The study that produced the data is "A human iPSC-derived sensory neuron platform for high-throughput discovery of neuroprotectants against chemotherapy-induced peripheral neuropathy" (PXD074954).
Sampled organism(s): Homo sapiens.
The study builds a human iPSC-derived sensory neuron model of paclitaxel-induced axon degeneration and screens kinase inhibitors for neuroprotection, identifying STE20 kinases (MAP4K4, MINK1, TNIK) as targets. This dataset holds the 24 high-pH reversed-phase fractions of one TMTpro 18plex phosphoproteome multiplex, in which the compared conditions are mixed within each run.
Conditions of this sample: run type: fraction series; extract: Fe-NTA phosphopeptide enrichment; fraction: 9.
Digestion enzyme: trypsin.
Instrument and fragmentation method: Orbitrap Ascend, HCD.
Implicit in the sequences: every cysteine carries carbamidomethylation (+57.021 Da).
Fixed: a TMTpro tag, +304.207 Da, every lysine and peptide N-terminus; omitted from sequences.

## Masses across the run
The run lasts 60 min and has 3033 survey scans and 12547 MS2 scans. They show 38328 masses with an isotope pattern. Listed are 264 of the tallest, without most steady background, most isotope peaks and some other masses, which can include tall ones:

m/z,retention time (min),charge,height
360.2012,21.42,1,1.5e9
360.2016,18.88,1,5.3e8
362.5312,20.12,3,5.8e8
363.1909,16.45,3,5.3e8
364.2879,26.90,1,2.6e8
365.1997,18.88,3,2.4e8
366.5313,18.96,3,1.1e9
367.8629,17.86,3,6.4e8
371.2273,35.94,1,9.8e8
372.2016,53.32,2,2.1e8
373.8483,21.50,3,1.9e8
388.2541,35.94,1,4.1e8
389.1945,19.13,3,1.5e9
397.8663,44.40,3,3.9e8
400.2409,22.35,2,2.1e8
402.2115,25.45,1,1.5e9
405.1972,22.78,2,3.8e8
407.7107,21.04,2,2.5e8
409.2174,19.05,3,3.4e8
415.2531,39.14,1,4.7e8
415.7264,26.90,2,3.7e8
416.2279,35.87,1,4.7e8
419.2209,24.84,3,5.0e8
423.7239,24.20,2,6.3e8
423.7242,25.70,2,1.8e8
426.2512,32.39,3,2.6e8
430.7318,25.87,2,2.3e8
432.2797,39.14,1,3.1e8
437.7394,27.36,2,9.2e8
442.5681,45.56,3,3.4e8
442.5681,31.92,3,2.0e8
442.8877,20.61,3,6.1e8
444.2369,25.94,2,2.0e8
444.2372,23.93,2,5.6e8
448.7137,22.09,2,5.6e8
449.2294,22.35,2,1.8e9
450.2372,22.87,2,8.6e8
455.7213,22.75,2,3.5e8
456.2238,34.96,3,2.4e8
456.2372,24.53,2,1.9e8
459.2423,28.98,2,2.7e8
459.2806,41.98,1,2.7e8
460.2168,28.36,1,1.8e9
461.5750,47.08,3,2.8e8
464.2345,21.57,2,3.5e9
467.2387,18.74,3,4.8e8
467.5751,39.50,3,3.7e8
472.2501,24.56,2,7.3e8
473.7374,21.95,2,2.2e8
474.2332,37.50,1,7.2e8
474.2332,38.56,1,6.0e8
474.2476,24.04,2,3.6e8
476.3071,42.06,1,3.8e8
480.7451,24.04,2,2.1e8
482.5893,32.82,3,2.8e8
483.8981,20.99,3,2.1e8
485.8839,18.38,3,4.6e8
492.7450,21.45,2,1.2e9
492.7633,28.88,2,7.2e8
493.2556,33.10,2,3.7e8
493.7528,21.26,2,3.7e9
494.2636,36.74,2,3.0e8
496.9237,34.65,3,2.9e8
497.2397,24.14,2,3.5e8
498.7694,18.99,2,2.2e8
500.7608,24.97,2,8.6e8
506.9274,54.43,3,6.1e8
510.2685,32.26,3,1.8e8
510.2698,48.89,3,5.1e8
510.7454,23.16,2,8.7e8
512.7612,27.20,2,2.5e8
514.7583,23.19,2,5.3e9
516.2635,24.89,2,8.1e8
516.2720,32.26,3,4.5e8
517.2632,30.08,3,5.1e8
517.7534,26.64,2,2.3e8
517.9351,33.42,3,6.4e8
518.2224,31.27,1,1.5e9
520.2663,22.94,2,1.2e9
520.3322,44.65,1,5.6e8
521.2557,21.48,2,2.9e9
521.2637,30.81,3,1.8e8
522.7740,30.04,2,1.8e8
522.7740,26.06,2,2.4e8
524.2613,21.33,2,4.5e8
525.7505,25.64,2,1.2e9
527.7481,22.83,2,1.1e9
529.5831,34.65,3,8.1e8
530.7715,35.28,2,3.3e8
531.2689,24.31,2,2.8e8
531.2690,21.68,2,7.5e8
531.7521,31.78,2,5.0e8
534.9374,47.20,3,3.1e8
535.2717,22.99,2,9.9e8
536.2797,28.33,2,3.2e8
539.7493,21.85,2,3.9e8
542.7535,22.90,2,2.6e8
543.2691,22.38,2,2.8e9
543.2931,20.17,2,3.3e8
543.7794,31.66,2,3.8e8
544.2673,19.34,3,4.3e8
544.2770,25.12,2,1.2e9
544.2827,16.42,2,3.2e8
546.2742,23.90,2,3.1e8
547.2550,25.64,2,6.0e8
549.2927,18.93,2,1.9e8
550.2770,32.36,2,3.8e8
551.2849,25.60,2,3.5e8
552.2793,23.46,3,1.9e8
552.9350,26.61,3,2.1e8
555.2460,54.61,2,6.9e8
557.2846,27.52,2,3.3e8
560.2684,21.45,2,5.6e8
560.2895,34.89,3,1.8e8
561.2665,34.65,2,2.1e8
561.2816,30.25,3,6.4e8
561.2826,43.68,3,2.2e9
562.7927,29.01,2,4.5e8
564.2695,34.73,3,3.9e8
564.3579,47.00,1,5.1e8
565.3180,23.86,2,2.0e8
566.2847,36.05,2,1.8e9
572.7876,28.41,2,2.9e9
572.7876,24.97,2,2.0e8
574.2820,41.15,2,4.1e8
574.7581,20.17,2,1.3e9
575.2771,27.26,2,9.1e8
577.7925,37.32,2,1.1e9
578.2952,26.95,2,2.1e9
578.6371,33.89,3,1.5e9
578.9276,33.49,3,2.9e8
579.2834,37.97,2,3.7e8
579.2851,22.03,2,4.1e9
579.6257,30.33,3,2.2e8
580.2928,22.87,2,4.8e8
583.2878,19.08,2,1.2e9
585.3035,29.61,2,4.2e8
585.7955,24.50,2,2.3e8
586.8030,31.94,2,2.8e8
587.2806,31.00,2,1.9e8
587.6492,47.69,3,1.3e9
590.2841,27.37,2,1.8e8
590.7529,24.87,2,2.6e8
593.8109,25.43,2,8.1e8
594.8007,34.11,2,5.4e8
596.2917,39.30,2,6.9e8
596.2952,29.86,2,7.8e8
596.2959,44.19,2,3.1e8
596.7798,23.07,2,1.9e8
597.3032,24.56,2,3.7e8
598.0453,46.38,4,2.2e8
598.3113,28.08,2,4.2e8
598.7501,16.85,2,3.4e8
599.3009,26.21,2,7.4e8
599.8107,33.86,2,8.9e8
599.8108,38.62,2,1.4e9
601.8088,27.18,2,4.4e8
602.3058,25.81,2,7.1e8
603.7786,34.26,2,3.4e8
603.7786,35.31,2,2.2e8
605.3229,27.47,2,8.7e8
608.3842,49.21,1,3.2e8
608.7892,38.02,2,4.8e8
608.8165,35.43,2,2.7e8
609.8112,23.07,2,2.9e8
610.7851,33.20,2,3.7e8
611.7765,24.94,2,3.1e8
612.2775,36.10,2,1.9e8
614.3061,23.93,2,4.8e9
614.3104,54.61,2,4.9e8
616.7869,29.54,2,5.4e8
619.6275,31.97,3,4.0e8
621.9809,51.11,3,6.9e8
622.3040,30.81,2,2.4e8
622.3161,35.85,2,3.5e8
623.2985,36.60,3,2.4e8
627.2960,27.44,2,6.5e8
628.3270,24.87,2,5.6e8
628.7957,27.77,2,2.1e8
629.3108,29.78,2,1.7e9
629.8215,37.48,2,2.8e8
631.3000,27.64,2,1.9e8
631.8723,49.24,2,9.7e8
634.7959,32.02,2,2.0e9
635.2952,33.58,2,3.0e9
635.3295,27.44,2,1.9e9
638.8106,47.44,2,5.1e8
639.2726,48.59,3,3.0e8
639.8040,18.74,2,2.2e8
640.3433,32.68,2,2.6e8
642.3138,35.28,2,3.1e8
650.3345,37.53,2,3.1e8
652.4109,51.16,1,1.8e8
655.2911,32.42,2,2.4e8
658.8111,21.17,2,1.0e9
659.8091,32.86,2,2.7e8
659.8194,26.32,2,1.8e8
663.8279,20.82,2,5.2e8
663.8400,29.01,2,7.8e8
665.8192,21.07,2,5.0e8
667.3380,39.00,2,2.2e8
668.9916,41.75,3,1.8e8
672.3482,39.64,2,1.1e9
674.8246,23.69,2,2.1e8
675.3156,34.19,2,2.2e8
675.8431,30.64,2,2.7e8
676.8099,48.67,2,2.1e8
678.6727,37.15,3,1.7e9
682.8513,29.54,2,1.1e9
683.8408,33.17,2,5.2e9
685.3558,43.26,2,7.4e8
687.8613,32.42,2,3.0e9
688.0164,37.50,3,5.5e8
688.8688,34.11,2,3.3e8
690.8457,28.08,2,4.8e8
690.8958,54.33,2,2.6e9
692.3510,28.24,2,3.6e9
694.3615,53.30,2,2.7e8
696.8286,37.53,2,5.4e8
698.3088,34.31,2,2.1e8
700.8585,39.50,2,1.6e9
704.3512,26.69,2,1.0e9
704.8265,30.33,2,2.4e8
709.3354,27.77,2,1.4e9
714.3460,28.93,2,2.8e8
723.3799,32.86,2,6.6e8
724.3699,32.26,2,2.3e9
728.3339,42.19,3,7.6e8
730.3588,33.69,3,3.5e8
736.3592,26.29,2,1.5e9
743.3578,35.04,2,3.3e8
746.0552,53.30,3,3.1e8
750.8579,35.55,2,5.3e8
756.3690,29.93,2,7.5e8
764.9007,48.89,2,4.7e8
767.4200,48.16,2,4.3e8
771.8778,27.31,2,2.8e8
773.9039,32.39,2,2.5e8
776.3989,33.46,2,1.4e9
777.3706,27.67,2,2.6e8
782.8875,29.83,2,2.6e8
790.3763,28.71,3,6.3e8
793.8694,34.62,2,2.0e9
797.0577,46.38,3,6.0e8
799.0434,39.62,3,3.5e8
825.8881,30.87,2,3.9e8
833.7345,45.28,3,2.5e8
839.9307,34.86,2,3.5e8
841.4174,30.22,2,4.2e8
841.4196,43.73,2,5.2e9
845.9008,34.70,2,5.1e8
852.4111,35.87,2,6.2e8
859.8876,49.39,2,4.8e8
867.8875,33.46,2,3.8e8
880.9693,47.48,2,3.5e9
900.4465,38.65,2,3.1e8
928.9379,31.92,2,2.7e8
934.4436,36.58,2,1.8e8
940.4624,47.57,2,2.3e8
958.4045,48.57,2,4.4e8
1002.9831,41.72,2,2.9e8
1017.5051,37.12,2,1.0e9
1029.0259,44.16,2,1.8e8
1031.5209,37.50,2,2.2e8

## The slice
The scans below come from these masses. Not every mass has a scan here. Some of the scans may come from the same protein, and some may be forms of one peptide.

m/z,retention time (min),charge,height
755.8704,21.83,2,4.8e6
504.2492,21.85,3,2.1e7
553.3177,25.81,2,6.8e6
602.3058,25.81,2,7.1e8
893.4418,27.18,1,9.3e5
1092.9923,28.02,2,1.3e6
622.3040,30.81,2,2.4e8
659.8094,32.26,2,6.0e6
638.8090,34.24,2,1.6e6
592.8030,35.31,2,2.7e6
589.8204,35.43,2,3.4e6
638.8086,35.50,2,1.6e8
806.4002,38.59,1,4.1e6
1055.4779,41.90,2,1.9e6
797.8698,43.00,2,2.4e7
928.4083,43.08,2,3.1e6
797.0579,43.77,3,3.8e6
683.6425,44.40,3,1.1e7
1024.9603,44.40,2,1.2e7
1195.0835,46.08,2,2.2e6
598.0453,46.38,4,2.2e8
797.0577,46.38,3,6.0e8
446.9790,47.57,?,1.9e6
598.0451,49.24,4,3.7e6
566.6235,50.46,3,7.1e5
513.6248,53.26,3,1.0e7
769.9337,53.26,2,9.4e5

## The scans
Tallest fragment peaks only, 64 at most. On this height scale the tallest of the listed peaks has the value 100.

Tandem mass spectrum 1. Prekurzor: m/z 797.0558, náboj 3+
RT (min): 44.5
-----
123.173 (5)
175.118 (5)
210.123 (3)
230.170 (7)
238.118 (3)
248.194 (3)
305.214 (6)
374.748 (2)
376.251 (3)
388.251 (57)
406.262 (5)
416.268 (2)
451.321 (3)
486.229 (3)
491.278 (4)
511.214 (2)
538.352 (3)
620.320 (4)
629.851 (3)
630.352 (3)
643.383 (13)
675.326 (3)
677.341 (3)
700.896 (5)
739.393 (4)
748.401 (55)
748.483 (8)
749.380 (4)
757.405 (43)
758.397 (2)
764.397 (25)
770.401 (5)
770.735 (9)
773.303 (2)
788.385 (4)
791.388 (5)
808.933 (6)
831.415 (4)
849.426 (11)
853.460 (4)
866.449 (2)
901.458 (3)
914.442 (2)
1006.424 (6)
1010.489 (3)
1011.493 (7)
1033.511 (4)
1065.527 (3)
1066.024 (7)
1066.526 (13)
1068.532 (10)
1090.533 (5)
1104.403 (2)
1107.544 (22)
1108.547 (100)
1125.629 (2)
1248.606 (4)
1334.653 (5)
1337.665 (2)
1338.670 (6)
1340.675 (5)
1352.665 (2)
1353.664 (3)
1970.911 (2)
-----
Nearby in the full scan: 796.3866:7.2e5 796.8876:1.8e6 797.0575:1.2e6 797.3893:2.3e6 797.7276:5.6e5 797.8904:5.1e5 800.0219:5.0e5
Assignments: 305.21 -> intact tag | 376.25 -> b1 | 451.32 -> y1 | 491.28 -> b2 | 538.35 -> y2 | 643.38 -> y6(2+) | 675.33 -> b4-H3PO4 | 700.90 -> y7(2+) | 764.40 -> p-H3PO4(3+) | 773.30 -> b4 | 791.39 -> p-NH3(3+) | 808.93 -> y9(2+) | 853.46 -> y5 | 866.45 -> y10(2+) | 1006.42 -> b7-H3PO4 | 1104.40 -> b7
Proposed peptides: {"ADS[Phospho]DSEDKGEESK": 0.95}
Source protein: Chromobox protein homolog 1 (CBX1, P83916)

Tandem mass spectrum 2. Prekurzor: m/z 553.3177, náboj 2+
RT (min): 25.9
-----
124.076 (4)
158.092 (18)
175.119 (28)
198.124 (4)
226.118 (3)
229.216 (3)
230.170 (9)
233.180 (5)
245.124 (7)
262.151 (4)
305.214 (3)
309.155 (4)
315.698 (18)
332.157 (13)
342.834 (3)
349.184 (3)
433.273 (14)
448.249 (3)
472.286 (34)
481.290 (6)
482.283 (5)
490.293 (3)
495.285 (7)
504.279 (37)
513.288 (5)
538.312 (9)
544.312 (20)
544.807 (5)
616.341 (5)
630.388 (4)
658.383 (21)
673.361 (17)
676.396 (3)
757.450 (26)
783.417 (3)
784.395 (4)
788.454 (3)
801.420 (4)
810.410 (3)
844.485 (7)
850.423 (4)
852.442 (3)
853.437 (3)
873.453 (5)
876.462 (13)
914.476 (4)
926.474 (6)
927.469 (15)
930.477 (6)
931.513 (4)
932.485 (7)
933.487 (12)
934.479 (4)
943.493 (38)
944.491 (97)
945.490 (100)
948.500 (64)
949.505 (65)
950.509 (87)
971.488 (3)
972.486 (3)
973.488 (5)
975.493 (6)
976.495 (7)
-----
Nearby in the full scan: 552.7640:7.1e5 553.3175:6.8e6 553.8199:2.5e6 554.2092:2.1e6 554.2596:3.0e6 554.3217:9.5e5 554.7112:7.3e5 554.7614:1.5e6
Assignments: 158.09 -> y1-NH3 | 175.12 -> y1 | 226.12 -> internal-GS[Dehydrated]V | 245.12 -> y2-NH3 | 262.15 -> y2 | 305.21 -> intact tag | 332.16 -> y3-NH3 | 349.18 -> y3 | 433.27 -> b1 | 448.25 -> y4 | 472.29 -> b2-H2O | 490.29 -> b2 | 544.31 -> p-H2O(2+) | 544.81 -> p-NH3(2+) | 616.34 -> y6 | 630.39 -> a4 | 658.38 -> b4 | 673.36 -> y7 | 757.45 -> b5 | 844.49 -> b6 | 931.51 -> b7
Proposed peptides: {"QGS[Dehydrated]VVSSR": 0.85}
Source protein: FERM domain-containing protein 8 (FRMD8, Q9BZ67)

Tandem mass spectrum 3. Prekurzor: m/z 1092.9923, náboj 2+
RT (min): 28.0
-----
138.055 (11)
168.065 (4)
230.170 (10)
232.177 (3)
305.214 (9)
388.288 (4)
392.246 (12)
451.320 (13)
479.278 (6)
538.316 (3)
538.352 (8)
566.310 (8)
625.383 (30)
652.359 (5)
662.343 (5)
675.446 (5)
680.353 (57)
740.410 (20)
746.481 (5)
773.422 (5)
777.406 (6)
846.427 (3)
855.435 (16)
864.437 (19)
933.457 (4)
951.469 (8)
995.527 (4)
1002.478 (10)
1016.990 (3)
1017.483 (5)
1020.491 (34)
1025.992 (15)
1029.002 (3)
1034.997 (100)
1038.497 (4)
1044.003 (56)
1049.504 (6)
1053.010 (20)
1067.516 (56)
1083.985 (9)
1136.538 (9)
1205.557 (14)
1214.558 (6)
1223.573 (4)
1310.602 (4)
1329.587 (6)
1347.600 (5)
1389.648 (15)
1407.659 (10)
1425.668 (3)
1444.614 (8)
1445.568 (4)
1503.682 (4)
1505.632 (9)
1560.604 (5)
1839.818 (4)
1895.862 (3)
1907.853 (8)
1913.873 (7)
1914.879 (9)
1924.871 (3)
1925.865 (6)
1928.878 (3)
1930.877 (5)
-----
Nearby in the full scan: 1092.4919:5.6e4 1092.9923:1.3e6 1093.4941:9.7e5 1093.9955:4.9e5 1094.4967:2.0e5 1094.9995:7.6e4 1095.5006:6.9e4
Assignments: 305.21 -> intact tag | 392.25 -> b1 | 451.32 -> y1 | 479.28 -> b2 | 538.32 -> a3 | 538.35 -> y2 | 566.31 -> b3 | 625.38 -> y3 | 652.36 -> a4 | 662.34 -> b4-H2O | 680.35 -> b4 | 740.41 -> y4 | 777.41 -> b5 | 846.43 -> b6-H2O | 855.44 -> y5 | 864.44 -> b6 | 933.46 -> b7-H2O | 951.47 -> b7 | 1020.49 -> b8-H3PO4 | 1044.00 -> p-H3PO4(2+) | 1049.50 -> y7-H2O | 1067.52 -> y7 | 1083.99 -> p-H2O(2+) | 1136.54 -> y8-H3PO4 | 1223.57 -> y9-H3PO4 | 1310.60 -> y10-H3PO4 | 1347.60 -> b11-H3PO4 | 1407.66 -> y11-H3PO4 | 1445.57 -> b11 | 1505.63 -> y11 | 1560.60 -> b12
Proposed peptides: {"SSSNPSSS[Phospho]PDDDSSK": 0.99}
Source protein: TBC1 domain family member 5 (TBC1D5, Q92609)

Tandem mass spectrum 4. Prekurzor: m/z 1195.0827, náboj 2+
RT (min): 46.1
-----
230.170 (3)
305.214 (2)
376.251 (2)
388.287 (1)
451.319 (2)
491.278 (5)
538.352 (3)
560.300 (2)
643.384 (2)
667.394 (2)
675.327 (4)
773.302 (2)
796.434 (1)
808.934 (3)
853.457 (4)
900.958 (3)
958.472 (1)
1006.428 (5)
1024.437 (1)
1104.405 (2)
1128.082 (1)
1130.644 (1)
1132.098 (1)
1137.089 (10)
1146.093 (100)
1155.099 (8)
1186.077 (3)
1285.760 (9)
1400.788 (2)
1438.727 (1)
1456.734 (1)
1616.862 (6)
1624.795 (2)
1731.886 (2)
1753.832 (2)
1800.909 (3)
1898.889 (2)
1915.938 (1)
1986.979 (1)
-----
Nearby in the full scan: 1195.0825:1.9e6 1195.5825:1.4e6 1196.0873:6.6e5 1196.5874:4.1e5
The same neutral mass as scan 1, at another charge, but 2 min later. Shared peaks include scan 1's b2, b4, b7, y1, y2, y5, y6(2+) and y9(2+).
Assignments: 305.21 -> intact tag | 376.25 -> b1 | 451.32 -> y1 | 491.28 -> b2 | 538.35 -> y2 | 560.30 -> b3-H3PO4 | 643.38 -> y6(2+) | 667.39 -> y3 | 675.33 -> b4-H3PO4 | 773.30 -> b4 | 796.43 -> y4 | 808.93 -> y9(2+) | 853.46 -> y5 | 900.96 -> y11-H3PO4(2+) | 958.47 -> y12-H3PO4(2+) | 1006.43 -> b7-H3PO4 | 1104.41 -> b7 | 1146.09 -> p-H3PO4(2+) | 1186.08 -> p-H2O(2+) | 1285.76 -> y6 | 1400.79 -> y7 | 1438.73 -> b8-H3PO4 | 1616.86 -> y9 | 1624.80 -> b10-H3PO4 | 1731.89 -> y10 | 1753.83 -> b11-H3PO4 | 1800.91 -> y11-H3PO4 | 1898.89 -> y11 | 1915.94 -> y12-H3PO4
Proposed peptides: {"ADS[Phospho]DSEDKGEESK": 0.99}
Source protein: Chromobox protein homolog 1 (CBX1, P83916)

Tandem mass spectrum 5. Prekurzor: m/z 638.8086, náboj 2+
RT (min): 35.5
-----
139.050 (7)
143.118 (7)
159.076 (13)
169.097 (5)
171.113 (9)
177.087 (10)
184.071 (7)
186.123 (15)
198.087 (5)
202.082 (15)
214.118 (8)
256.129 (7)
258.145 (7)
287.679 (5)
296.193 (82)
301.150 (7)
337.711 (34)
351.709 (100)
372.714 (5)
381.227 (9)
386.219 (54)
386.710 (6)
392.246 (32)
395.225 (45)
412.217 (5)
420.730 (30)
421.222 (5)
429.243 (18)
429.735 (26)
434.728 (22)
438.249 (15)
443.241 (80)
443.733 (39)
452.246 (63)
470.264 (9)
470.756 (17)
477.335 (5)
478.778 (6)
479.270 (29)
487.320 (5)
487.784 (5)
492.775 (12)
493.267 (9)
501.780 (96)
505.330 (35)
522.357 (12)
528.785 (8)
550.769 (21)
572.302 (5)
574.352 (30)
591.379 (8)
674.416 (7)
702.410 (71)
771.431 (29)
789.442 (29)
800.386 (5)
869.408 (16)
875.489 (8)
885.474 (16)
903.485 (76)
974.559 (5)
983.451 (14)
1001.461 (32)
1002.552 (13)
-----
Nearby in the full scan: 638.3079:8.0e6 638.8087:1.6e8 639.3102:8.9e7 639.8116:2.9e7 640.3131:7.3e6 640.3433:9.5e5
Assignments: 159.08 -> y2-H2O | 177.09 -> y2 | 258.15 -> y3-H2O | 301.15 -> internal-SNV | 392.25 -> b1 | 477.34 -> a2 | 487.32 -> b2-H2O | 505.33 -> b2 | 574.35 -> b3-H3PO4 | 702.41 -> b4-H3PO4 | 789.44 -> b5-H3PO4 | 800.39 -> b4 | 869.41 -> b5-H2O | 903.49 -> b6-H3PO4 | 983.45 -> b6-H2O | 1001.46 -> b6 | 1002.55 -> b7-H3PO4
Proposed peptides: {"SLS[Phospho]QSNVAS": 0.99}
Source protein: Adenylate cyclase type 2 (ADCY2, Q08462)

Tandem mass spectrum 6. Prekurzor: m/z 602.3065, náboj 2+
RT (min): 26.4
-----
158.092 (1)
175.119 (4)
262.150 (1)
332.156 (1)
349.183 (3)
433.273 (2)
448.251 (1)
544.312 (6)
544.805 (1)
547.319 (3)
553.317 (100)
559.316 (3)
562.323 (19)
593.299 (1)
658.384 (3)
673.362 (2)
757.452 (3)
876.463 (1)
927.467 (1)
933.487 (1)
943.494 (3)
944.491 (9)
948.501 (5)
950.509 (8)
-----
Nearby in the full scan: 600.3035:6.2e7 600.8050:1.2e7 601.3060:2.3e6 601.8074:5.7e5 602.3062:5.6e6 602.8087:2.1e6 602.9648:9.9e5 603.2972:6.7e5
Compared with scan 2, the neutral mass is about 97.98 Da heavier. Recurring here: scan 2's b1, y1, y2, y3 and y4.
Assignments: 158.09 -> y1-NH3 | 175.12 -> y1 | 262.15 -> y2 | 332.16 -> y3-NH3 | 349.18 -> y3 | 433.27 -> b1 | 448.25 -> y4 | 547.32 -> y5 | 553.32 -> p-H3PO4(2+) | 559.32 -> b3-H3PO4 | 593.30 -> p-H2O(2+) | 658.38 -> b4-H3PO4 | 673.36 -> y7-H3PO4 | 757.45 -> b5-H3PO4
Proposed peptides: {"QGS[Phospho]VVSSR": 0.99}
Source protein: FERM domain-containing protein 8 (FRMD8, Q9BZ67)

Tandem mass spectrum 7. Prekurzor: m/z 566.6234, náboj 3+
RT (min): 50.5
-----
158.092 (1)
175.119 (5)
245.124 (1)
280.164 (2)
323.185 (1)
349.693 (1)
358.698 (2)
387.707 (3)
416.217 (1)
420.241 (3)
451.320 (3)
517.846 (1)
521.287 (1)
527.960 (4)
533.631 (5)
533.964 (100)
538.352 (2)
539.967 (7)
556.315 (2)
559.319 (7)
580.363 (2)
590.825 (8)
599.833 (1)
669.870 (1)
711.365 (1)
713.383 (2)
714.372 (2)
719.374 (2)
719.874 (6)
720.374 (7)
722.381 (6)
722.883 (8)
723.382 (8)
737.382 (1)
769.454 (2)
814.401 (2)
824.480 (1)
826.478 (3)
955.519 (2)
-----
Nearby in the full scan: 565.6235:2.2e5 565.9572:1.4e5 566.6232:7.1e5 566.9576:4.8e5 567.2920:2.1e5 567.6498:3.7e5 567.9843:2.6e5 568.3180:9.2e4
Assignments: 158.09 -> y1-NH3 | 175.12 -> y1 | 245.12 -> y2-NH3 | 280.16 -> y5(2+) | 323.19 -> b3-H3PO4(2+) | 387.71 -> b4-H3PO4(2+) | 416.22 -> b5-H3PO4(2+) | 420.24 -> b1 | 521.29 -> b7-H3PO4(2+) | 533.96 -> p-H3PO4(3+) | 556.32 -> y10(2+) | 559.32 -> y5 | 590.83 -> y11-H3PO4(2+) | 669.87 -> b10-H3PO4(2+) | 713.38 -> b11-H3PO4(2+) | 769.45 -> y7 | 826.48 -> y8 | 955.52 -> y9
Proposed peptides: {"DS[Phospho]REGPLPTVSR": 0.99}
Source protein: Protein FAM124A (FAM124A, Q86V42)

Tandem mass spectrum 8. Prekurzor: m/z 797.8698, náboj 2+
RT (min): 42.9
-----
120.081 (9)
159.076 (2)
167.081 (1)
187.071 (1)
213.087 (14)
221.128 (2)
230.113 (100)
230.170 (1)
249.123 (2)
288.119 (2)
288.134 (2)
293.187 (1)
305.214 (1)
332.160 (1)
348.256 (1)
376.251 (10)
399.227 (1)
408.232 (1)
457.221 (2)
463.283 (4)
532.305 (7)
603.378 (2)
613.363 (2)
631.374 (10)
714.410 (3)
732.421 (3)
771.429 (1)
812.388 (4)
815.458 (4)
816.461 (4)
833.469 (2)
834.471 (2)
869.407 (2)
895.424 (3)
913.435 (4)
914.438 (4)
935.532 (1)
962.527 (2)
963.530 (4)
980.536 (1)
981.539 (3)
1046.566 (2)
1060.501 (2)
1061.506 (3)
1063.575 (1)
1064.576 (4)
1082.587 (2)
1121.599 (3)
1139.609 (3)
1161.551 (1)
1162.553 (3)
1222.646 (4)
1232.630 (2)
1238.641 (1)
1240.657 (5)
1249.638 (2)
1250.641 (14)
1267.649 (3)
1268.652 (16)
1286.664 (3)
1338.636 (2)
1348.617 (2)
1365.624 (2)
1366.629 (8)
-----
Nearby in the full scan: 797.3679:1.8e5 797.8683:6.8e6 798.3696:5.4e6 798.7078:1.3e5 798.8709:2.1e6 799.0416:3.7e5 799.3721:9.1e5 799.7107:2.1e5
Assignments: 120.08 -> F immonium | 159.08 -> internal-TG | 187.07 -> internal-GE | 213.09 -> y2-NH3 | 221.13 -> internal-TF-CO | 230.11 -> y2 | 249.12 -> internal-TF | 288.12 -> internal-TGE | 305.21 -> intact tag | 348.26 -> a1 | 376.25 -> b1 | 463.28 -> b2 | 532.31 -> b3-H3PO4 | 631.37 -> b4-H3PO4 | 732.42 -> b5-H3PO4 | 812.39 -> b5-H2O | 833.47 -> b6-H3PO4 | 913.44 -> b6-H2O | 914.44 -> b6-H2O 13C | 980.54 -> b7-H3PO4 | 1060.50 -> b7-H2O | 1161.55 -> b8-H2O | 1267.65 -> b10-H3PO4 | 1365.62 -> b10
Proposed peptides: {"ASS[Phospho]VTTFTGEPN": 0.95}
Source protein: Cysteine-rich protein 2 (CRIP2, P52943)

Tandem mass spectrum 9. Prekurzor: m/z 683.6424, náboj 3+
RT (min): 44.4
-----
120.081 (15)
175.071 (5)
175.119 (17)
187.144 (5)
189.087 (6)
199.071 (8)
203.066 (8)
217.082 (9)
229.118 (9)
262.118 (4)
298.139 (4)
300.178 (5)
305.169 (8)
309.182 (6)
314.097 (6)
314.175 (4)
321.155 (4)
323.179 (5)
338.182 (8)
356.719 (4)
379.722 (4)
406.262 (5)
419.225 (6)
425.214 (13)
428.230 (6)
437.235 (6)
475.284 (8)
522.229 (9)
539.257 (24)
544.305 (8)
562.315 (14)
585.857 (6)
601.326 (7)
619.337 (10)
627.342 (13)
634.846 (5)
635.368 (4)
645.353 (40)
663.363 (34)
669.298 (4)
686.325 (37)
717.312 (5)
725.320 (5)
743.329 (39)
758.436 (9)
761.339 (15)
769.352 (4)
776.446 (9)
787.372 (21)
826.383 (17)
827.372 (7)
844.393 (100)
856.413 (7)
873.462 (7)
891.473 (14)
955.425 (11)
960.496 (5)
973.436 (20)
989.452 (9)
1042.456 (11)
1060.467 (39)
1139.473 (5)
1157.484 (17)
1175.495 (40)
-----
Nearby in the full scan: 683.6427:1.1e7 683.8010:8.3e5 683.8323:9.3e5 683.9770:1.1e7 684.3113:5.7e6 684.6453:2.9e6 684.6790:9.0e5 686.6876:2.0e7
Assignments: 120.08 -> F immonium | 175.07 -> internal-DS-CO | 175.12 -> y1 | 189.09 -> internal-ST | 199.07 -> internal-SE-H2O | 203.07 -> internal-DS | 217.08 -> internal-SE | 229.12 -> internal-LD | 262.12 -> internal-FN | 321.16 -> y2-NH3 | 338.18 -> y2 | 406.26 -> b1 | 425.21 -> y3 | 475.28 -> b2-H3PO4 | 522.23 -> y4-NH3 | 539.26 -> y4 | 562.32 -> b3-H3PO4 | 663.36 -> b4-H3PO4 | 669.30 -> y5-NH3 | 686.33 -> y5 | 743.33 -> b4-H2O | 761.34 -> b4 | 776.45 -> b5-H3PO4 | 787.37 -> y6 | 826.38 -> y7-H2O | 827.37 -> y7-NH3 | 844.39 -> y7 | 856.41 -> b5-H2O | 891.47 -> b6-H3PO4 | 955.43 -> y8-H2O | 973.44 -> y8 | 989.45 -> b6 | 1042.46 -> y9-H2O | 1060.47 -> y9 | 1157.48 -> y10-H2O | 1175.50 -> y10
Proposed peptides: {"TS[Phospho]STLDSEGTFNSYR": 0.90, "TSS[Phospho]TLDSEGTFNSYR": 0.05}
Localization is not certain.
Source protein: TBC1 domain family member 5 (TBC1D5, Q92609)

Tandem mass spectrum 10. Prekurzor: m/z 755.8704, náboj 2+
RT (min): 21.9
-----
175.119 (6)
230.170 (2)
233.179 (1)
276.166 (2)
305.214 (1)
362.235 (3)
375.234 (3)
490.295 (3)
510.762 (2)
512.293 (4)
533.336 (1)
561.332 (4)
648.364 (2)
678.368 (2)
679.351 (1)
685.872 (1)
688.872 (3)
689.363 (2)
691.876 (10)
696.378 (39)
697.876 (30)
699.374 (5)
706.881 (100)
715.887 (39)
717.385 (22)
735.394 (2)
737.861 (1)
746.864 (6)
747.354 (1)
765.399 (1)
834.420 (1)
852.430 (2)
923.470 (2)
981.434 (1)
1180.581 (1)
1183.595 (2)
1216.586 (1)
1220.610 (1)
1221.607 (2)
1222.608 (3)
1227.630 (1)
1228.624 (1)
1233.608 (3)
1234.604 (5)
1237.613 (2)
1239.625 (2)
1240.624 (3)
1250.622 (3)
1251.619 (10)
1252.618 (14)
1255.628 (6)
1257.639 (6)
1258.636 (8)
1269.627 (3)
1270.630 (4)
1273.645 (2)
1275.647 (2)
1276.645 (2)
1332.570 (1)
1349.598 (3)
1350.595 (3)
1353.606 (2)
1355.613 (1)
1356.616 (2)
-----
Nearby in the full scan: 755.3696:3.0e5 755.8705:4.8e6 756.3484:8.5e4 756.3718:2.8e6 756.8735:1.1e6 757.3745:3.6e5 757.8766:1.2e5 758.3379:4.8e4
Assignments: 175.12 -> y1 | 276.17 -> y2 | 305.21 -> intact tag | 362.24 -> b1 | 375.23 -> y3 | 490.30 -> b2 | 512.29 -> y4 | 533.34 -> a3 | 561.33 -> b3 | 648.36 -> b4 | 678.37 -> y6-H2O | 679.35 -> y6-NH3 | 696.38 -> y6 | 706.88 -> p-H3PO4(2+) | 717.39 -> b5-H3PO4 | 746.86 -> p-H2O(2+) | 747.35 -> p-NH3(2+) | 765.40 -> y7-H3PO4 | 852.43 -> y8-H3PO4 | 923.47 -> y9-H3PO4 | 981.43 -> b7-H2O
Proposed peptides: {"GQASS[Phospho]PSHVTR": 0.99}
Source protein: A-kinase anchor protein 6 (AKAP6, Q13023)

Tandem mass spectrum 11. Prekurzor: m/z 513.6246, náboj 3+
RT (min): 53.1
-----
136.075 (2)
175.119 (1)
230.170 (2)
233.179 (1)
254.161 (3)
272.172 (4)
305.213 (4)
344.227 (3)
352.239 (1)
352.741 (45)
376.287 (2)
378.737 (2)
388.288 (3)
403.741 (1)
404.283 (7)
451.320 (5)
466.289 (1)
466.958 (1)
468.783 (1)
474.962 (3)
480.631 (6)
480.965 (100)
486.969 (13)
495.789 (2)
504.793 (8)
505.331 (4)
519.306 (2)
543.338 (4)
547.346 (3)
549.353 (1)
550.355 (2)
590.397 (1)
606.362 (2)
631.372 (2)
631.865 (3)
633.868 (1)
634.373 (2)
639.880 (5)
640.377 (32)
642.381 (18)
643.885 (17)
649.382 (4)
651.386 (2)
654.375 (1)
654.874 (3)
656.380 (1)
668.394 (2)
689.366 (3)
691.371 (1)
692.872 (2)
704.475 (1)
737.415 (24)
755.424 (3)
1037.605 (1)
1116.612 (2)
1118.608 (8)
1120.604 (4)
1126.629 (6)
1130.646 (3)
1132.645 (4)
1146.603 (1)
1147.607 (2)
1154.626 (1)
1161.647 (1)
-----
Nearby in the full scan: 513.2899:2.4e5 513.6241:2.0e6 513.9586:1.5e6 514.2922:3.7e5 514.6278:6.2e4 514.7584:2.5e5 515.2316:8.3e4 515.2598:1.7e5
Assignments: 136.08 -> Y immonium | 254.16 -> internal-PR | 305.21 -> intact tag | 344.23 -> y3-NH3(2+) | 352.74 -> y3(2+) | 376.29 -> a1 | 404.28 -> b1 | 451.32 -> y1 | 468.78 -> y5-H3PO4(2+) | 480.97 -> p-H3PO4(3+) | 495.79 -> b6-H3PO4(2+) | 505.33 -> b2 | 519.31 -> y6-H3PO4(2+) | 590.40 -> y2-NH3 | 668.39 -> b3 | 704.48 -> y3 | 737.42 -> b4-H3PO4 | 1037.61 -> y6-H3PO4
Proposed peptides: {"VTYS[Phospho]PRK": 0.98}
Source protein: Ubiquitin carboxyl-terminal hydrolase 47 (USP47, Q96K76)

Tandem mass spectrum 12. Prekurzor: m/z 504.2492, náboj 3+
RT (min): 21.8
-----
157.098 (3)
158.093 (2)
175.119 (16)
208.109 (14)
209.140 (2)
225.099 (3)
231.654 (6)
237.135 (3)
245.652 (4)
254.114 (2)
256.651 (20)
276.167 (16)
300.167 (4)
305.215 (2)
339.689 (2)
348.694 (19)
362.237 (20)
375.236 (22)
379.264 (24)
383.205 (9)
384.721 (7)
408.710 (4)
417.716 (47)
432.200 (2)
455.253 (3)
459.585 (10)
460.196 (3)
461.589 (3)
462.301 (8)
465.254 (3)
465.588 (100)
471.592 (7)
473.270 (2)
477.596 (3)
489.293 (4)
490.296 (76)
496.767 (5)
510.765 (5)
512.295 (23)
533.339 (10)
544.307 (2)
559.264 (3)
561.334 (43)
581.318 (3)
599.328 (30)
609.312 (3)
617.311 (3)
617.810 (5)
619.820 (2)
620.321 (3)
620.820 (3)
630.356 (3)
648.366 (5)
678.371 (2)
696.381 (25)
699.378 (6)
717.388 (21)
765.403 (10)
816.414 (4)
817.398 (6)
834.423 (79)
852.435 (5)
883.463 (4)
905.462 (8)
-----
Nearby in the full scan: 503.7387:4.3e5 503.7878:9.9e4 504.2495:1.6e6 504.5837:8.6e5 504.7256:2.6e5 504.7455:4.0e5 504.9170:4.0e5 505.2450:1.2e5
The same neutral mass as scan 10, in a different charge state and at about the same time. The peaks in common include that scan's b2, b3, b4, y1, y2, y3, y4 and y6.
Assignments: 158.09 -> y1-NH3 | 175.12 -> y1 | 209.14 -> internal-HV-CO | 225.10 -> internal-SH | 237.14 -> internal-HV | 256.65 -> y4(2+) | 276.17 -> y2 | 300.17 -> y5(2+) | 305.22 -> intact tag | 339.69 -> y6-H2O(2+) | 348.69 -> y6(2+) | 362.24 -> b1 | 375.24 -> y3 | 383.21 -> y7-H3PO4(2+) | 462.30 -> a2 | 471.59 -> p-H3PO4(3+) | 473.27 -> b2-NH3 | 490.30 -> b2 | 512.30 -> y4 | 533.34 -> a3 | 544.31 -> b3-NH3 | 561.33 -> b3 | 581.32 -> y5-H2O | 599.33 -> y5 | 630.36 -> b4-H2O | 648.37 -> b4 | 678.37 -> y6-H2O | 696.38 -> y6 | 717.39 -> b5-H3PO4 | 765.40 -> y7-H3PO4 | 852.44 -> y8-H3PO4
Proposed peptides: {"GQASS[Phospho]PSHVTR": 0.99}
Source protein: A-kinase anchor protein 6 (AKAP6, Q13023)

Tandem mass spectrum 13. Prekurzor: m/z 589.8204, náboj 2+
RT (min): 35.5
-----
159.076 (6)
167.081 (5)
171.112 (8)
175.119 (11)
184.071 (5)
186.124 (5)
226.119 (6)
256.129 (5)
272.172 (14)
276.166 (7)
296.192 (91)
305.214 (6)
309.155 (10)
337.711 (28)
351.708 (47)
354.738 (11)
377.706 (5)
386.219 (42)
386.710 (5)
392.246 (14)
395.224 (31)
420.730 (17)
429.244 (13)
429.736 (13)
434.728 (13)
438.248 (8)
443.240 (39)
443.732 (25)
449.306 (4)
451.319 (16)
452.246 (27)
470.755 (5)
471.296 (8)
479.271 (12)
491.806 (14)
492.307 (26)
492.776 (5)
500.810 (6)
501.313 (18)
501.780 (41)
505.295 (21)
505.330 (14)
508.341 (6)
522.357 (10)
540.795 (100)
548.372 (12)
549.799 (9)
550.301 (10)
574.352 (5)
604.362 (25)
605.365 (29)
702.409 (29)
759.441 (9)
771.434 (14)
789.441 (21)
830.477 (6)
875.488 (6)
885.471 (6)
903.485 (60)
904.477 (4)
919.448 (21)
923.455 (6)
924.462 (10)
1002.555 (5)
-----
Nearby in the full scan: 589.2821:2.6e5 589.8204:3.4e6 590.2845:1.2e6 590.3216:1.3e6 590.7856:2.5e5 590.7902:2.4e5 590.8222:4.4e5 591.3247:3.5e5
Relative to scan 5, the neutral mass is about 97.98 Da lighter. Recurring here: scan 5's b1 and b2. Moved by the same mass: scan 5's b4 to 702.41, b6 to 903.49.
Assignments: 159.08 -> y2-H2O | 305.21 -> intact tag | 392.25 -> b1 | 505.33 -> b2 | 574.35 -> b3 | 702.41 -> b4 | 771.43 -> b5-H2O | 789.44 -> b5 | 875.49 -> a6 | 885.47 -> b6-H2O | 903.49 -> b6 | 1002.56 -> b7
Proposed peptides: {"SLS[Dehydrated]QSNVAS": 0.90}
Source protein: Adenylate cyclase type 2 (ADCY2, Q08462)

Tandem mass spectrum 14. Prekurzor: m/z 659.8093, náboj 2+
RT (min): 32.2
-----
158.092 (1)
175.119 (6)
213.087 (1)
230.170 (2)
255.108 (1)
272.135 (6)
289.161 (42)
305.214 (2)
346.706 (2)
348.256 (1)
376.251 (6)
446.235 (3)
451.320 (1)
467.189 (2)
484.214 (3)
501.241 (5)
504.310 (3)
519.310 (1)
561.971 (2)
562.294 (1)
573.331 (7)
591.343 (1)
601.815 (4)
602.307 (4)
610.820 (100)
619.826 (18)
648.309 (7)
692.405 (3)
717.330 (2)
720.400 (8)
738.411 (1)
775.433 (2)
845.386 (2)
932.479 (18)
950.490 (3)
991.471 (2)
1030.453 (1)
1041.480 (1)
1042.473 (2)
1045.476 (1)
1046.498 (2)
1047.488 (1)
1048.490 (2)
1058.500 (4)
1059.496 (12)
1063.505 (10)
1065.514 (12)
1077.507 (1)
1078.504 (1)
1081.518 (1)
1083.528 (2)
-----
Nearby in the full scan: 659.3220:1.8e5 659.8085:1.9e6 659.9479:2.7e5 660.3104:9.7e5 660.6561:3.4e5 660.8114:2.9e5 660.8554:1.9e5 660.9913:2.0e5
Assignments: 158.09 -> y1-NH3 | 175.12 -> y1 | 213.09 -> internal-PD | 272.14 -> y2-NH3 | 289.16 -> y2 | 305.21 -> intact tag | 348.26 -> a1 | 376.25 -> b1 | 484.21 -> y4-NH3 | 501.24 -> y4 | 504.31 -> b2 | 573.33 -> b3-H3PO4 | 610.82 -> p-H3PO4(2+) | 648.31 -> y5 | 717.33 -> y6-H3PO4 | 720.40 -> b4-H3PO4 | 845.39 -> y7-H3PO4 | 932.48 -> b6-H3PO4 | 1030.45 -> b6
Proposed peptides: {"AQS[Phospho]FPDNR": 0.99}
Source protein: Mitogen-activated protein kinase kinase kinase 3 (MAP3K3, Q99759)

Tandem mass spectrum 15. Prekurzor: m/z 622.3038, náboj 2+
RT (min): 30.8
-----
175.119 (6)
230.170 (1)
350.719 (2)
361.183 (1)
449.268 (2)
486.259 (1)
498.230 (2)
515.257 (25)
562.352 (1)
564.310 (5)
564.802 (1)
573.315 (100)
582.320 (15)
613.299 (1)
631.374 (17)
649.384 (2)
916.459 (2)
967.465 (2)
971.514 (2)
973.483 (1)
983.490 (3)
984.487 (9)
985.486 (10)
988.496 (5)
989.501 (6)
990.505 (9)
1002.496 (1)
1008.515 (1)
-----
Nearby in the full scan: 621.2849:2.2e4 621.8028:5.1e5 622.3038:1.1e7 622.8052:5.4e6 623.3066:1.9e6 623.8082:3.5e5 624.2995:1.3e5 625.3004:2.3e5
Assignments: 175.12 -> y1 | 361.18 -> y3 | 449.27 -> b2 | 498.23 -> y5-NH3 | 515.26 -> y5 | 562.35 -> b3 | 573.32 -> p-H3PO4(2+) | 613.30 -> p-H2O(2+) | 631.37 -> b4-H3PO4 | 971.51 -> b8-H3PO4
Proposed peptides: {"GSLS[Phospho]PGGER": 0.99}
Source protein: Histone-lysine N-methyltransferase SETD5 (SETD5, Q9C0A6)

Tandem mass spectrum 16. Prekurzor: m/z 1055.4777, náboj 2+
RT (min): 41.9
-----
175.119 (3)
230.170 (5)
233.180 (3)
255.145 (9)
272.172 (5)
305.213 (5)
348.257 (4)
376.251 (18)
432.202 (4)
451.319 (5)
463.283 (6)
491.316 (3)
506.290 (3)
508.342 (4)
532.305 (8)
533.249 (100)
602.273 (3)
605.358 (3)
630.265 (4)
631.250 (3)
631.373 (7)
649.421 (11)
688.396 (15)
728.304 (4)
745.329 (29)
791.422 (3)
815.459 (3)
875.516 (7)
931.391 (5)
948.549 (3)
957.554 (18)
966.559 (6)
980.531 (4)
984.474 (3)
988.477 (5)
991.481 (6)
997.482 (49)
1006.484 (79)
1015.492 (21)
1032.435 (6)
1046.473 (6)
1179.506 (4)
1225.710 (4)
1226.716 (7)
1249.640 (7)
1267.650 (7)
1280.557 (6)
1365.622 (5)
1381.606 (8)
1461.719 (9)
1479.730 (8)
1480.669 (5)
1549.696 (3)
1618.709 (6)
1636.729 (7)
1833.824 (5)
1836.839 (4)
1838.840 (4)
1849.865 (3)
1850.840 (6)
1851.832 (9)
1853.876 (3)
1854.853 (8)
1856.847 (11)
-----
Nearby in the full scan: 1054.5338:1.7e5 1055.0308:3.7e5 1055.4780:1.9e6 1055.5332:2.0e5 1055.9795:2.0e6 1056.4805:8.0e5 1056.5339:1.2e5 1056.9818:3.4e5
Against scan 8, this peptide measures about 515.22 Da heavier. The peaks in common include scan 8's b1, b2 and b10. Shifted by that mass: scan 8's y2 to 745.33 (y6 here).
Assignments: 175.12 -> y1 | 255.15 -> y2-NH3 | 272.17 -> y2 | 305.21 -> intact tag | 348.26 -> a1 | 376.25 -> b1 | 432.20 -> y3 | 463.28 -> b2 | 532.31 -> b3-H2O | 533.25 -> y4 | 630.27 -> y5-H2O | 631.25 -> y5-NH3 | 631.37 -> b4-H2O | 728.30 -> y6-NH3 | 745.33 -> y6 | 931.39 -> y8 | 980.53 -> b7-H2O | 1006.48 -> p-H3PO4(2+) | 1046.47 -> p-H2O(2+) | 1267.65 -> b10-H3PO4 | 1365.62 -> b10 | 1479.73 -> b12-H3PO4 | 1549.70 -> y14-H3PO4 | 1636.73 -> y15-H3PO4
Proposed peptides: {"ASSVTTFT[Phospho]GEPN[Deamidated]TCPR": 0.70}
Source protein: Cysteine-rich protein 2 (CRIP2, P52943), if the peptide is right

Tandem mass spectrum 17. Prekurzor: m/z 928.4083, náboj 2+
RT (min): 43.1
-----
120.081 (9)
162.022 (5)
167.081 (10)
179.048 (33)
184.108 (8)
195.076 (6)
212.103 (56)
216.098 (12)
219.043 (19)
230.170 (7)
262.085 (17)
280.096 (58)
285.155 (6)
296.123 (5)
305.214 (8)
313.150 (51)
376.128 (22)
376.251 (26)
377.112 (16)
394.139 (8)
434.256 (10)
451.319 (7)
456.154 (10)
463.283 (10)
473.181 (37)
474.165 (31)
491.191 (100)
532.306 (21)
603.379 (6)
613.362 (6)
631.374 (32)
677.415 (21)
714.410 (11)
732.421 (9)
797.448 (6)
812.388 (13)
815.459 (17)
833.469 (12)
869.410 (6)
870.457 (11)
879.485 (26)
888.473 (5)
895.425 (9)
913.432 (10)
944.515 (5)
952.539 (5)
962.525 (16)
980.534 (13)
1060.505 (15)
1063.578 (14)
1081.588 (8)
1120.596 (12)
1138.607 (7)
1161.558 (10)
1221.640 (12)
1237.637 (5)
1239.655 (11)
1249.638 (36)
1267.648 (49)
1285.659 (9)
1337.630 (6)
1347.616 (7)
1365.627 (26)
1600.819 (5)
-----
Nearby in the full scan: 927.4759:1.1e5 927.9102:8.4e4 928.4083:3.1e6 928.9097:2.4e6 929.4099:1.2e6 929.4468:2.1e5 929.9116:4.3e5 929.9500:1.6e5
Against scan 8, the neutral mass is about 261.08 Da heavier. The peaks in common include that scan's b1, b2 and b10. Moved by the same mass: scan 8's y2 to 491.19 (y4 here).
Assignments: 120.08 -> F immonium | 179.05 -> y1 | 184.11 -> internal-PN-CO | 212.10 -> internal-PN | 216.10 -> internal-NT | 262.09 -> y2-H2O | 280.10 -> y2 | 305.21 -> intact tag | 313.15 -> internal-PNT | 376.13 -> y3-H2O | 376.25 -> b1 | 377.11 -> y3-NH3 | 394.14 -> y3 | 463.28 -> b2 | 473.18 -> y4-H2O | 474.17 -> y4-NH3 | 491.19 -> y4 | 532.31 -> b3-H3PO4 | 631.37 -> b4-H3PO4 | 732.42 -> b5-H3PO4 | 812.39 -> b5-H2O | 833.47 -> b6-H3PO4 | 913.43 -> b6-H2O | 980.53 -> b7-H3PO4 | 1060.51 -> b7-H2O | 1081.59 -> b8-H3PO4 | 1138.61 -> b9-H3PO4 | 1161.56 -> b8-H2O | 1267.65 -> b10-H3PO4 | 1337.63 -> a10 | 1347.62 -> b10-H2O | 1365.63 -> b10
Proposed peptides: {"ASS[Phospho]VTTFTGEPNTC": 0.95}
Source protein: Cysteine-rich protein 2 (CRIP2, P52943)

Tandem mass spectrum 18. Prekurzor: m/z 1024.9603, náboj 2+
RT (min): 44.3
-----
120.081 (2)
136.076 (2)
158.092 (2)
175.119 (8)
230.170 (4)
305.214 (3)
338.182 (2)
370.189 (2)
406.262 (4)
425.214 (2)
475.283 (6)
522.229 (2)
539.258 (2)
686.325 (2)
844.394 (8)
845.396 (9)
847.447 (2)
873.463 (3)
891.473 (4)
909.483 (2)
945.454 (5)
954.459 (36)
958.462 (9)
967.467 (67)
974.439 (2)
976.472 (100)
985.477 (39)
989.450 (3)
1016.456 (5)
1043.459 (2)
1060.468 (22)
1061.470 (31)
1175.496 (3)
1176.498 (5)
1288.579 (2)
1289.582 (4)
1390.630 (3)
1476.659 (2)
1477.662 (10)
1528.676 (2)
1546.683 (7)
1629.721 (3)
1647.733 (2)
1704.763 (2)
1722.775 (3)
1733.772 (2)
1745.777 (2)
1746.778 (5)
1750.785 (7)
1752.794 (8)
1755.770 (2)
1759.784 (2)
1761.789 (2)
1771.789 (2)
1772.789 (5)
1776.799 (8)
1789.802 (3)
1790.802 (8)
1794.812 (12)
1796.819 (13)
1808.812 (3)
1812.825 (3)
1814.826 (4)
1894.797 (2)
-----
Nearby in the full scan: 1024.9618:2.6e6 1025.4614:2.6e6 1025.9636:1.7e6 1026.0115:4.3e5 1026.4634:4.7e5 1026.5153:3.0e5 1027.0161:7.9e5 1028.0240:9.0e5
Same neutral mass as scan 9, at another charge and at about the same time. Recurring here: scan 9's y1, y2, y3, y4, y5, y7, y9 and y10.
Assignments: 120.08 -> F immonium | 136.08 -> Y immonium | 158.09 -> y1-NH3 | 175.12 -> y1 | 305.21 -> intact tag | 338.18 -> y2 | 406.26 -> b1 | 425.21 -> y3 | 475.28 -> b2-H3PO4 | 522.23 -> y4-NH3 | 539.26 -> y4 | 686.33 -> y5 | 844.39 -> y7 | 891.47 -> b6-H3PO4 | 989.45 -> b6 | 1060.47 -> y9 | 1175.50 -> y10 | 1288.58 -> y11 | 1476.66 -> y13
Proposed peptides: {"TS[Phospho]STLDSEGTFNSYR": 0.95}
Source protein: TBC1 domain family member 5 (TBC1D5, Q92609)

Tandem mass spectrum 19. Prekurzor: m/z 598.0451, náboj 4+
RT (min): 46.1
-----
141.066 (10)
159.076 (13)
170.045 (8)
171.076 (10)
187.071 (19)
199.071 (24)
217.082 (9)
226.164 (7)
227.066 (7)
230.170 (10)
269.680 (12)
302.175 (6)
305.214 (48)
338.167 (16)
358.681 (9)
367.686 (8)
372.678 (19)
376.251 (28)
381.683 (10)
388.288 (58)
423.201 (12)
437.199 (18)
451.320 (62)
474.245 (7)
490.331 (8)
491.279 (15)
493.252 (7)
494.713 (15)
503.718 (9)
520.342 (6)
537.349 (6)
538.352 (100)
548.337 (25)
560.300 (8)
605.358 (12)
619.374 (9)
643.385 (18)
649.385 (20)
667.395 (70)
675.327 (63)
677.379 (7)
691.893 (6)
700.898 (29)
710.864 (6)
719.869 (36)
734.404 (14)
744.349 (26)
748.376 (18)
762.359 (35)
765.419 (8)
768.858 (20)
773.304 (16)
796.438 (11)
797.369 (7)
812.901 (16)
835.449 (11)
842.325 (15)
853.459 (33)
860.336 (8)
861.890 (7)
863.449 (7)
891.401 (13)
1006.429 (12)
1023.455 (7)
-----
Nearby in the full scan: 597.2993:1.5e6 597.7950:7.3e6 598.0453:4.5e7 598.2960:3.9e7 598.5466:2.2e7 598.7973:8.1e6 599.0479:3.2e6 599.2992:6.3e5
The same neutral mass as scan 4, at another charge and at about the same time. Shared peaks include scan 4's b2, b4, y1, y2, y3, y4, y5 and y6(2+).
Assignments: 159.08 -> internal-GE-CO | 187.07 -> internal-GE | 199.07 -> internal-SE-H2O | 217.08 -> internal-SE | 226.16 -> y1(2+) | 269.68 -> y2(2+) | 305.21 -> intact tag | 376.25 -> b1 | 451.32 -> y1 | 490.33 -> internal-KG | 491.28 -> b2 | 520.34 -> y2-H2O | 538.35 -> y2 | 548.34 -> internal-DK | 560.30 -> b3-H3PO4 | 605.36 -> internal-DKG | 619.37 -> internal-KGE | 643.39 -> y6(2+) | 649.39 -> y3-H2O | 667.40 -> y3 | 675.33 -> b4-H3PO4 | 677.38 -> internal-EDK | 691.89 -> y7-H2O(2+) | 700.90 -> y7(2+) | 719.87 -> b8-H3PO4(2+) | 734.40 -> internal-EDKG | 748.38 -> b9-H3PO4(2+) | 762.36 -> b5-H3PO4 | 765.42 -> y8(2+) | 768.86 -> b8(2+) | 773.30 -> b4 | 796.44 -> y4 | 797.37 -> b9(2+) | 812.90 -> b10-H3PO4(2+) | 835.45 -> y5-H2O | 842.33 -> b5-H2O | 853.46 -> y5 | 860.34 -> b5 | 861.89 -> b10(2+) | 891.40 -> b6-H3PO4 | 1006.43 -> b7-H3PO4
Proposed peptides: {"ADS[Phospho]DSEDKGEESK": 0.99}
Source protein: Chromobox protein homolog 1 (CBX1, P83916)

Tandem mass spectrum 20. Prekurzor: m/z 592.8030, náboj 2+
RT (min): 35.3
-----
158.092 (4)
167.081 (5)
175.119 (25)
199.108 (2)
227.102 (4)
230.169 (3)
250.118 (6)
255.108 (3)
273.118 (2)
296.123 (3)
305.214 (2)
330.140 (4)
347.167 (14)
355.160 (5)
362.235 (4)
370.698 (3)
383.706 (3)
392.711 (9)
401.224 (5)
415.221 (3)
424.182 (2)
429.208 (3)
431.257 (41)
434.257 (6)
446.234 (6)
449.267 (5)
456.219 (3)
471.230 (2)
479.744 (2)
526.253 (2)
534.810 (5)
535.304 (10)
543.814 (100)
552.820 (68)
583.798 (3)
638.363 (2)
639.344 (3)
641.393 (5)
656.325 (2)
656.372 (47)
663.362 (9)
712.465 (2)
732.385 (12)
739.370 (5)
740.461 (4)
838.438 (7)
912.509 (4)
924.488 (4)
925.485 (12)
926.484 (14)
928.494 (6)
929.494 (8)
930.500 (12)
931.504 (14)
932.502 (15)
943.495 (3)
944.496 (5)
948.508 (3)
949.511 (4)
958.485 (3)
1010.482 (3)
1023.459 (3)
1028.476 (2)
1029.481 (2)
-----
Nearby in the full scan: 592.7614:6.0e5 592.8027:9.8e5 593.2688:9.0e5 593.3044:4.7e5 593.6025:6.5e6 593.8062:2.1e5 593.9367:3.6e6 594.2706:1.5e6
Assignments: 158.09 -> y1-NH3 | 175.12 -> y1 | 273.12 -> y2-NH3 | 305.21 -> intact tag | 330.14 -> y3-NH3 | 347.17 -> y3 | 362.24 -> b1 | 429.21 -> y4-NH3 | 431.26 -> b2-H3PO4 | 446.23 -> y4 | 543.81 -> p-H3PO4(2+) | 583.80 -> p-H2O(2+) | 638.36 -> y6-H2O | 639.34 -> y6-NH3 | 641.39 -> b4-H3PO4 | 656.37 -> y6 | 739.37 -> b4 | 740.46 -> b5-H3PO4 | 838.44 -> b5 | 912.51 -> b7-H3PO4 | 1010.48 -> b7
Proposed peptides: {"GS[Phospho]PLVGDR": 0.99}
Source protein: Histone-lysine N-methyltransferase SETD5 (SETD5, Q9C0A6)

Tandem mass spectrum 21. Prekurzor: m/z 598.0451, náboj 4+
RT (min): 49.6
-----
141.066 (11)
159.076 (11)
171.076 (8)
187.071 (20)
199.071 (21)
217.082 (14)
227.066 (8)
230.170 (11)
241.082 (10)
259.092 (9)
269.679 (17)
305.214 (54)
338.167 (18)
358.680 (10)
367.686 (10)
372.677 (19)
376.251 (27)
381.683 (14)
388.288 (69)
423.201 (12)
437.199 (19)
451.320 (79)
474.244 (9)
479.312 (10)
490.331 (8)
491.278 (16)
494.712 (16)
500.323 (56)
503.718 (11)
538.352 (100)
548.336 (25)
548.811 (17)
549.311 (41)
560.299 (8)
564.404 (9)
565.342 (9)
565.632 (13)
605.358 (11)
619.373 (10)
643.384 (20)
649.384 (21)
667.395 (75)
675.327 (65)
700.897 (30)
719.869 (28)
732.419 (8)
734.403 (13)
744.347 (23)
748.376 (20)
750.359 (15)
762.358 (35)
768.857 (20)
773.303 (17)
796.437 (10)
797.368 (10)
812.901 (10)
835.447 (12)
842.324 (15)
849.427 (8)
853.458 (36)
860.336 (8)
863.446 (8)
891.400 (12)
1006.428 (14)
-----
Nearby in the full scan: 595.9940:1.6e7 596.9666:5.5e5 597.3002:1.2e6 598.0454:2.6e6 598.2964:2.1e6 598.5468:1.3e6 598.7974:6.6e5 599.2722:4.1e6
Same precursor as scan 19, but 3 min later. Recurring here: scan 19's y1, y2, y2(2+), y3, y4, y5, y6(2+) and y7(2+).
Assignments: 159.08 -> internal-GE-CO | 187.07 -> internal-GE | 199.07 -> internal-SE-H2O | 217.08 -> internal-SE | 241.08 -> internal-EE-H2O | 259.09 -> internal-EE | 269.68 -> y2(2+) | 305.21 -> intact tag | 376.25 -> b1 | 451.32 -> y1 | 490.33 -> internal-KG | 491.28 -> b2 | 538.35 -> y2 | 548.34 -> internal-DK | 560.30 -> b3-H3PO4 | 605.36 -> internal-DKG | 619.37 -> internal-KGE | 643.38 -> y6(2+) | 649.38 -> y3-H2O | 667.40 -> y3 | 675.33 -> b4-H3PO4 | 700.90 -> y7(2+) | 719.87 -> b8-H3PO4(2+) | 734.40 -> internal-EDKG | 748.38 -> b9-H3PO4(2+) | 762.36 -> b5-H3PO4 | 768.86 -> b8(2+) | 773.30 -> b4 | 796.44 -> y4 | 797.37 -> b9(2+) | 812.90 -> b10-H3PO4(2+) | 835.45 -> y5-H2O | 842.32 -> b5-H2O | 853.46 -> y5 | 860.34 -> b5 | 891.40 -> b6-H3PO4 | 1006.43 -> b7-H3PO4
Proposed peptides: {"ADS[Phospho]DSEDKGEESK": 0.99}
Source protein: Chromobox protein homolog 1 (CBX1, P83916)

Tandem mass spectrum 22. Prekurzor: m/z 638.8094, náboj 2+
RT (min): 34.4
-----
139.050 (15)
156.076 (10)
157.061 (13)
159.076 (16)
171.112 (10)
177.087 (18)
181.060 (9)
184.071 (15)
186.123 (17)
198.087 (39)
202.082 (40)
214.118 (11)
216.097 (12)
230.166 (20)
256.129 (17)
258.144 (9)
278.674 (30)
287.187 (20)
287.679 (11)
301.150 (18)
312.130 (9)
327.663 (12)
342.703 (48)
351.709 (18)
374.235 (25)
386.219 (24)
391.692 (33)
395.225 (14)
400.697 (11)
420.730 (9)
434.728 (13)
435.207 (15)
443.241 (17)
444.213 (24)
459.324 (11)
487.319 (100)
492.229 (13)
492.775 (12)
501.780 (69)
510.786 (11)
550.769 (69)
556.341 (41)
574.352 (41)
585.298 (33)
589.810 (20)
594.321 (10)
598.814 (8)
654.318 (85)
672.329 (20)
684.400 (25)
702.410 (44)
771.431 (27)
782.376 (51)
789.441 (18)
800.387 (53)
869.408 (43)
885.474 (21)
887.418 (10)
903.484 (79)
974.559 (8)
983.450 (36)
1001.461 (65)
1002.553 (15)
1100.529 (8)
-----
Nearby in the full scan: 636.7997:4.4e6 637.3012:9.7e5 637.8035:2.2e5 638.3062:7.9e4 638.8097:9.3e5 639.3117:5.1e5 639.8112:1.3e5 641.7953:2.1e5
The same precursor as scan 5. A modification may sit on another residue here, which would move the fragments between the two sites. The peaks in common include that scan's b4, b6 and y2.
Assignments: 159.08 -> y2-H2O | 171.11 -> internal-VA | 177.09 -> y2 | 184.07 -> internal-SN-H2O | 186.12 -> internal-NV-CO | 198.09 -> internal-SQ-H2O | 202.08 -> internal-SN | 214.12 -> internal-NV | 216.10 -> internal-SQ | 258.14 -> y3-H2O | 301.15 -> internal-SNV | 444.21 -> a1 | 487.32 -> b2-H3PO4 | 574.35 -> b3-H3PO4 | 585.30 -> b2 | 654.32 -> b3-H2O | 672.33 -> b3 | 702.41 -> b4-H3PO4 | 782.38 -> b4-H2O | 789.44 -> b5-H3PO4 | 800.39 -> b4 | 869.41 -> b5-H2O | 887.42 -> b5 | 903.48 -> b6-H3PO4 | 983.45 -> b6-H2O | 1001.46 -> b6 | 1002.55 -> b7-H3PO4 | 1100.53 -> b7
Proposed peptides: {"S[Phospho]LSQSNVAS": 0.99}
Source protein: Adenylate cyclase type 2 (ADCY2, Q08462)

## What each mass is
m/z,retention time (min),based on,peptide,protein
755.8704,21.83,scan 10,GQASS[Phospho]PSHVTR,AKAP6
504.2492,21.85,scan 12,GQASS[Phospho]PSHVTR,AKAP6
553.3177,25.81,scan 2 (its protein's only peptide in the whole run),QGS[Dehydrated]VVSSR,FRMD8 (rests on one peptide)
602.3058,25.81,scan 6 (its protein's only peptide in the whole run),QGS[Phospho]VVSSR,FRMD8 (rests on one peptide)
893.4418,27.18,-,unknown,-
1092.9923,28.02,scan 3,SSSNPSSS[Phospho]PDDDSSK,TBC1D5
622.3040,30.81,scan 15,GSLS[Phospho]PGGER,SETD5
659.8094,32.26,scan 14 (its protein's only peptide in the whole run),AQS[Phospho]FPDNR,MAP3K3 (rests on one peptide)
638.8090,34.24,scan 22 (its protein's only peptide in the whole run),S[Phospho]LSQSNVAS,ADCY2 (rests on one peptide)
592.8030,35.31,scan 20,GS[Phospho]PLVGDR,SETD5
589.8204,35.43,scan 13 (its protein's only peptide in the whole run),SLS[Dehydrated]QSNVAS,ADCY2 (rests on one peptide)
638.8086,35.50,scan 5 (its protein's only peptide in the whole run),SLS[Phospho]QSNVAS,ADCY2 (rests on one peptide)
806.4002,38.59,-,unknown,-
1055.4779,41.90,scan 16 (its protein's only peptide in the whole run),ASSVTTFT[Phospho]GEPN[Deamidated]TCPR (uncertain),"CRIP2, if the peptide is right (rests on one peptide)"
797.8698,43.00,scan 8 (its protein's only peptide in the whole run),ASS[Phospho]VTTFTGEPN,CRIP2 (rests on one peptide)
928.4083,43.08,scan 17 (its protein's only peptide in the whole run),ASS[Phospho]VTTFTGEPNTC,CRIP2 (rests on one peptide)
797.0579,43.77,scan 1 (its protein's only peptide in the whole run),ADS[Phospho]DSEDKGEESK,CBX1 (rests on one peptide)
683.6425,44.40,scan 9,TS[Phospho]STLDSEGTFNSYR (site uncertain),TBC1D5
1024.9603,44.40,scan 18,TS[Phospho]STLDSEGTFNSYR,TBC1D5
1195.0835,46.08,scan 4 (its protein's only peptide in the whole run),ADS[Phospho]DSEDKGEESK,CBX1 (rests on one peptide)
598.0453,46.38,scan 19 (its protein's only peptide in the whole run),ADS[Phospho]DSEDKGEESK,CBX1 (rests on one peptide)
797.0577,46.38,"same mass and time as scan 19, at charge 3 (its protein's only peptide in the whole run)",ADS[Phospho]DSEDKGEESK,CBX1 (rests on one peptide)
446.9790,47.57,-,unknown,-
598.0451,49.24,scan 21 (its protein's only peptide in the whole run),ADS[Phospho]DSEDKGEESK,CBX1 (rests on one peptide)
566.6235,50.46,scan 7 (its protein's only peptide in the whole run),DS[Phospho]REGPLPTVSR,FAM124A (rests on one peptide)
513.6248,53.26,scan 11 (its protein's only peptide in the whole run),VTYS[Phospho]PRK,USP47 (rests on one peptide)
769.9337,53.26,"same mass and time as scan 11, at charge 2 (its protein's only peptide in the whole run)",VTYS[Phospho]PRK,USP47 (rests on one peptide)

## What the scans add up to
- Scans 3, 9 and 18: 2 peptides of TBC1 domain family member 5 (TBC1D5, Q92609). These scans cover residues 42-56 and 769-783 of its 795 residues.
- Scans 8 and 17: 2 peptides of Cysteine-rich protein 2 (CRIP2, P52943). These scans cover residues 113-126 of its 208 residues. Scan 16 may belong here too.
- Scans 15 and 20: 2 peptides of Histone-lysine N-methyltransferase SETD5 (SETD5, Q9C0A6). These scans cover residues 1002-1009 and 1040-1048 of its 1442 residues.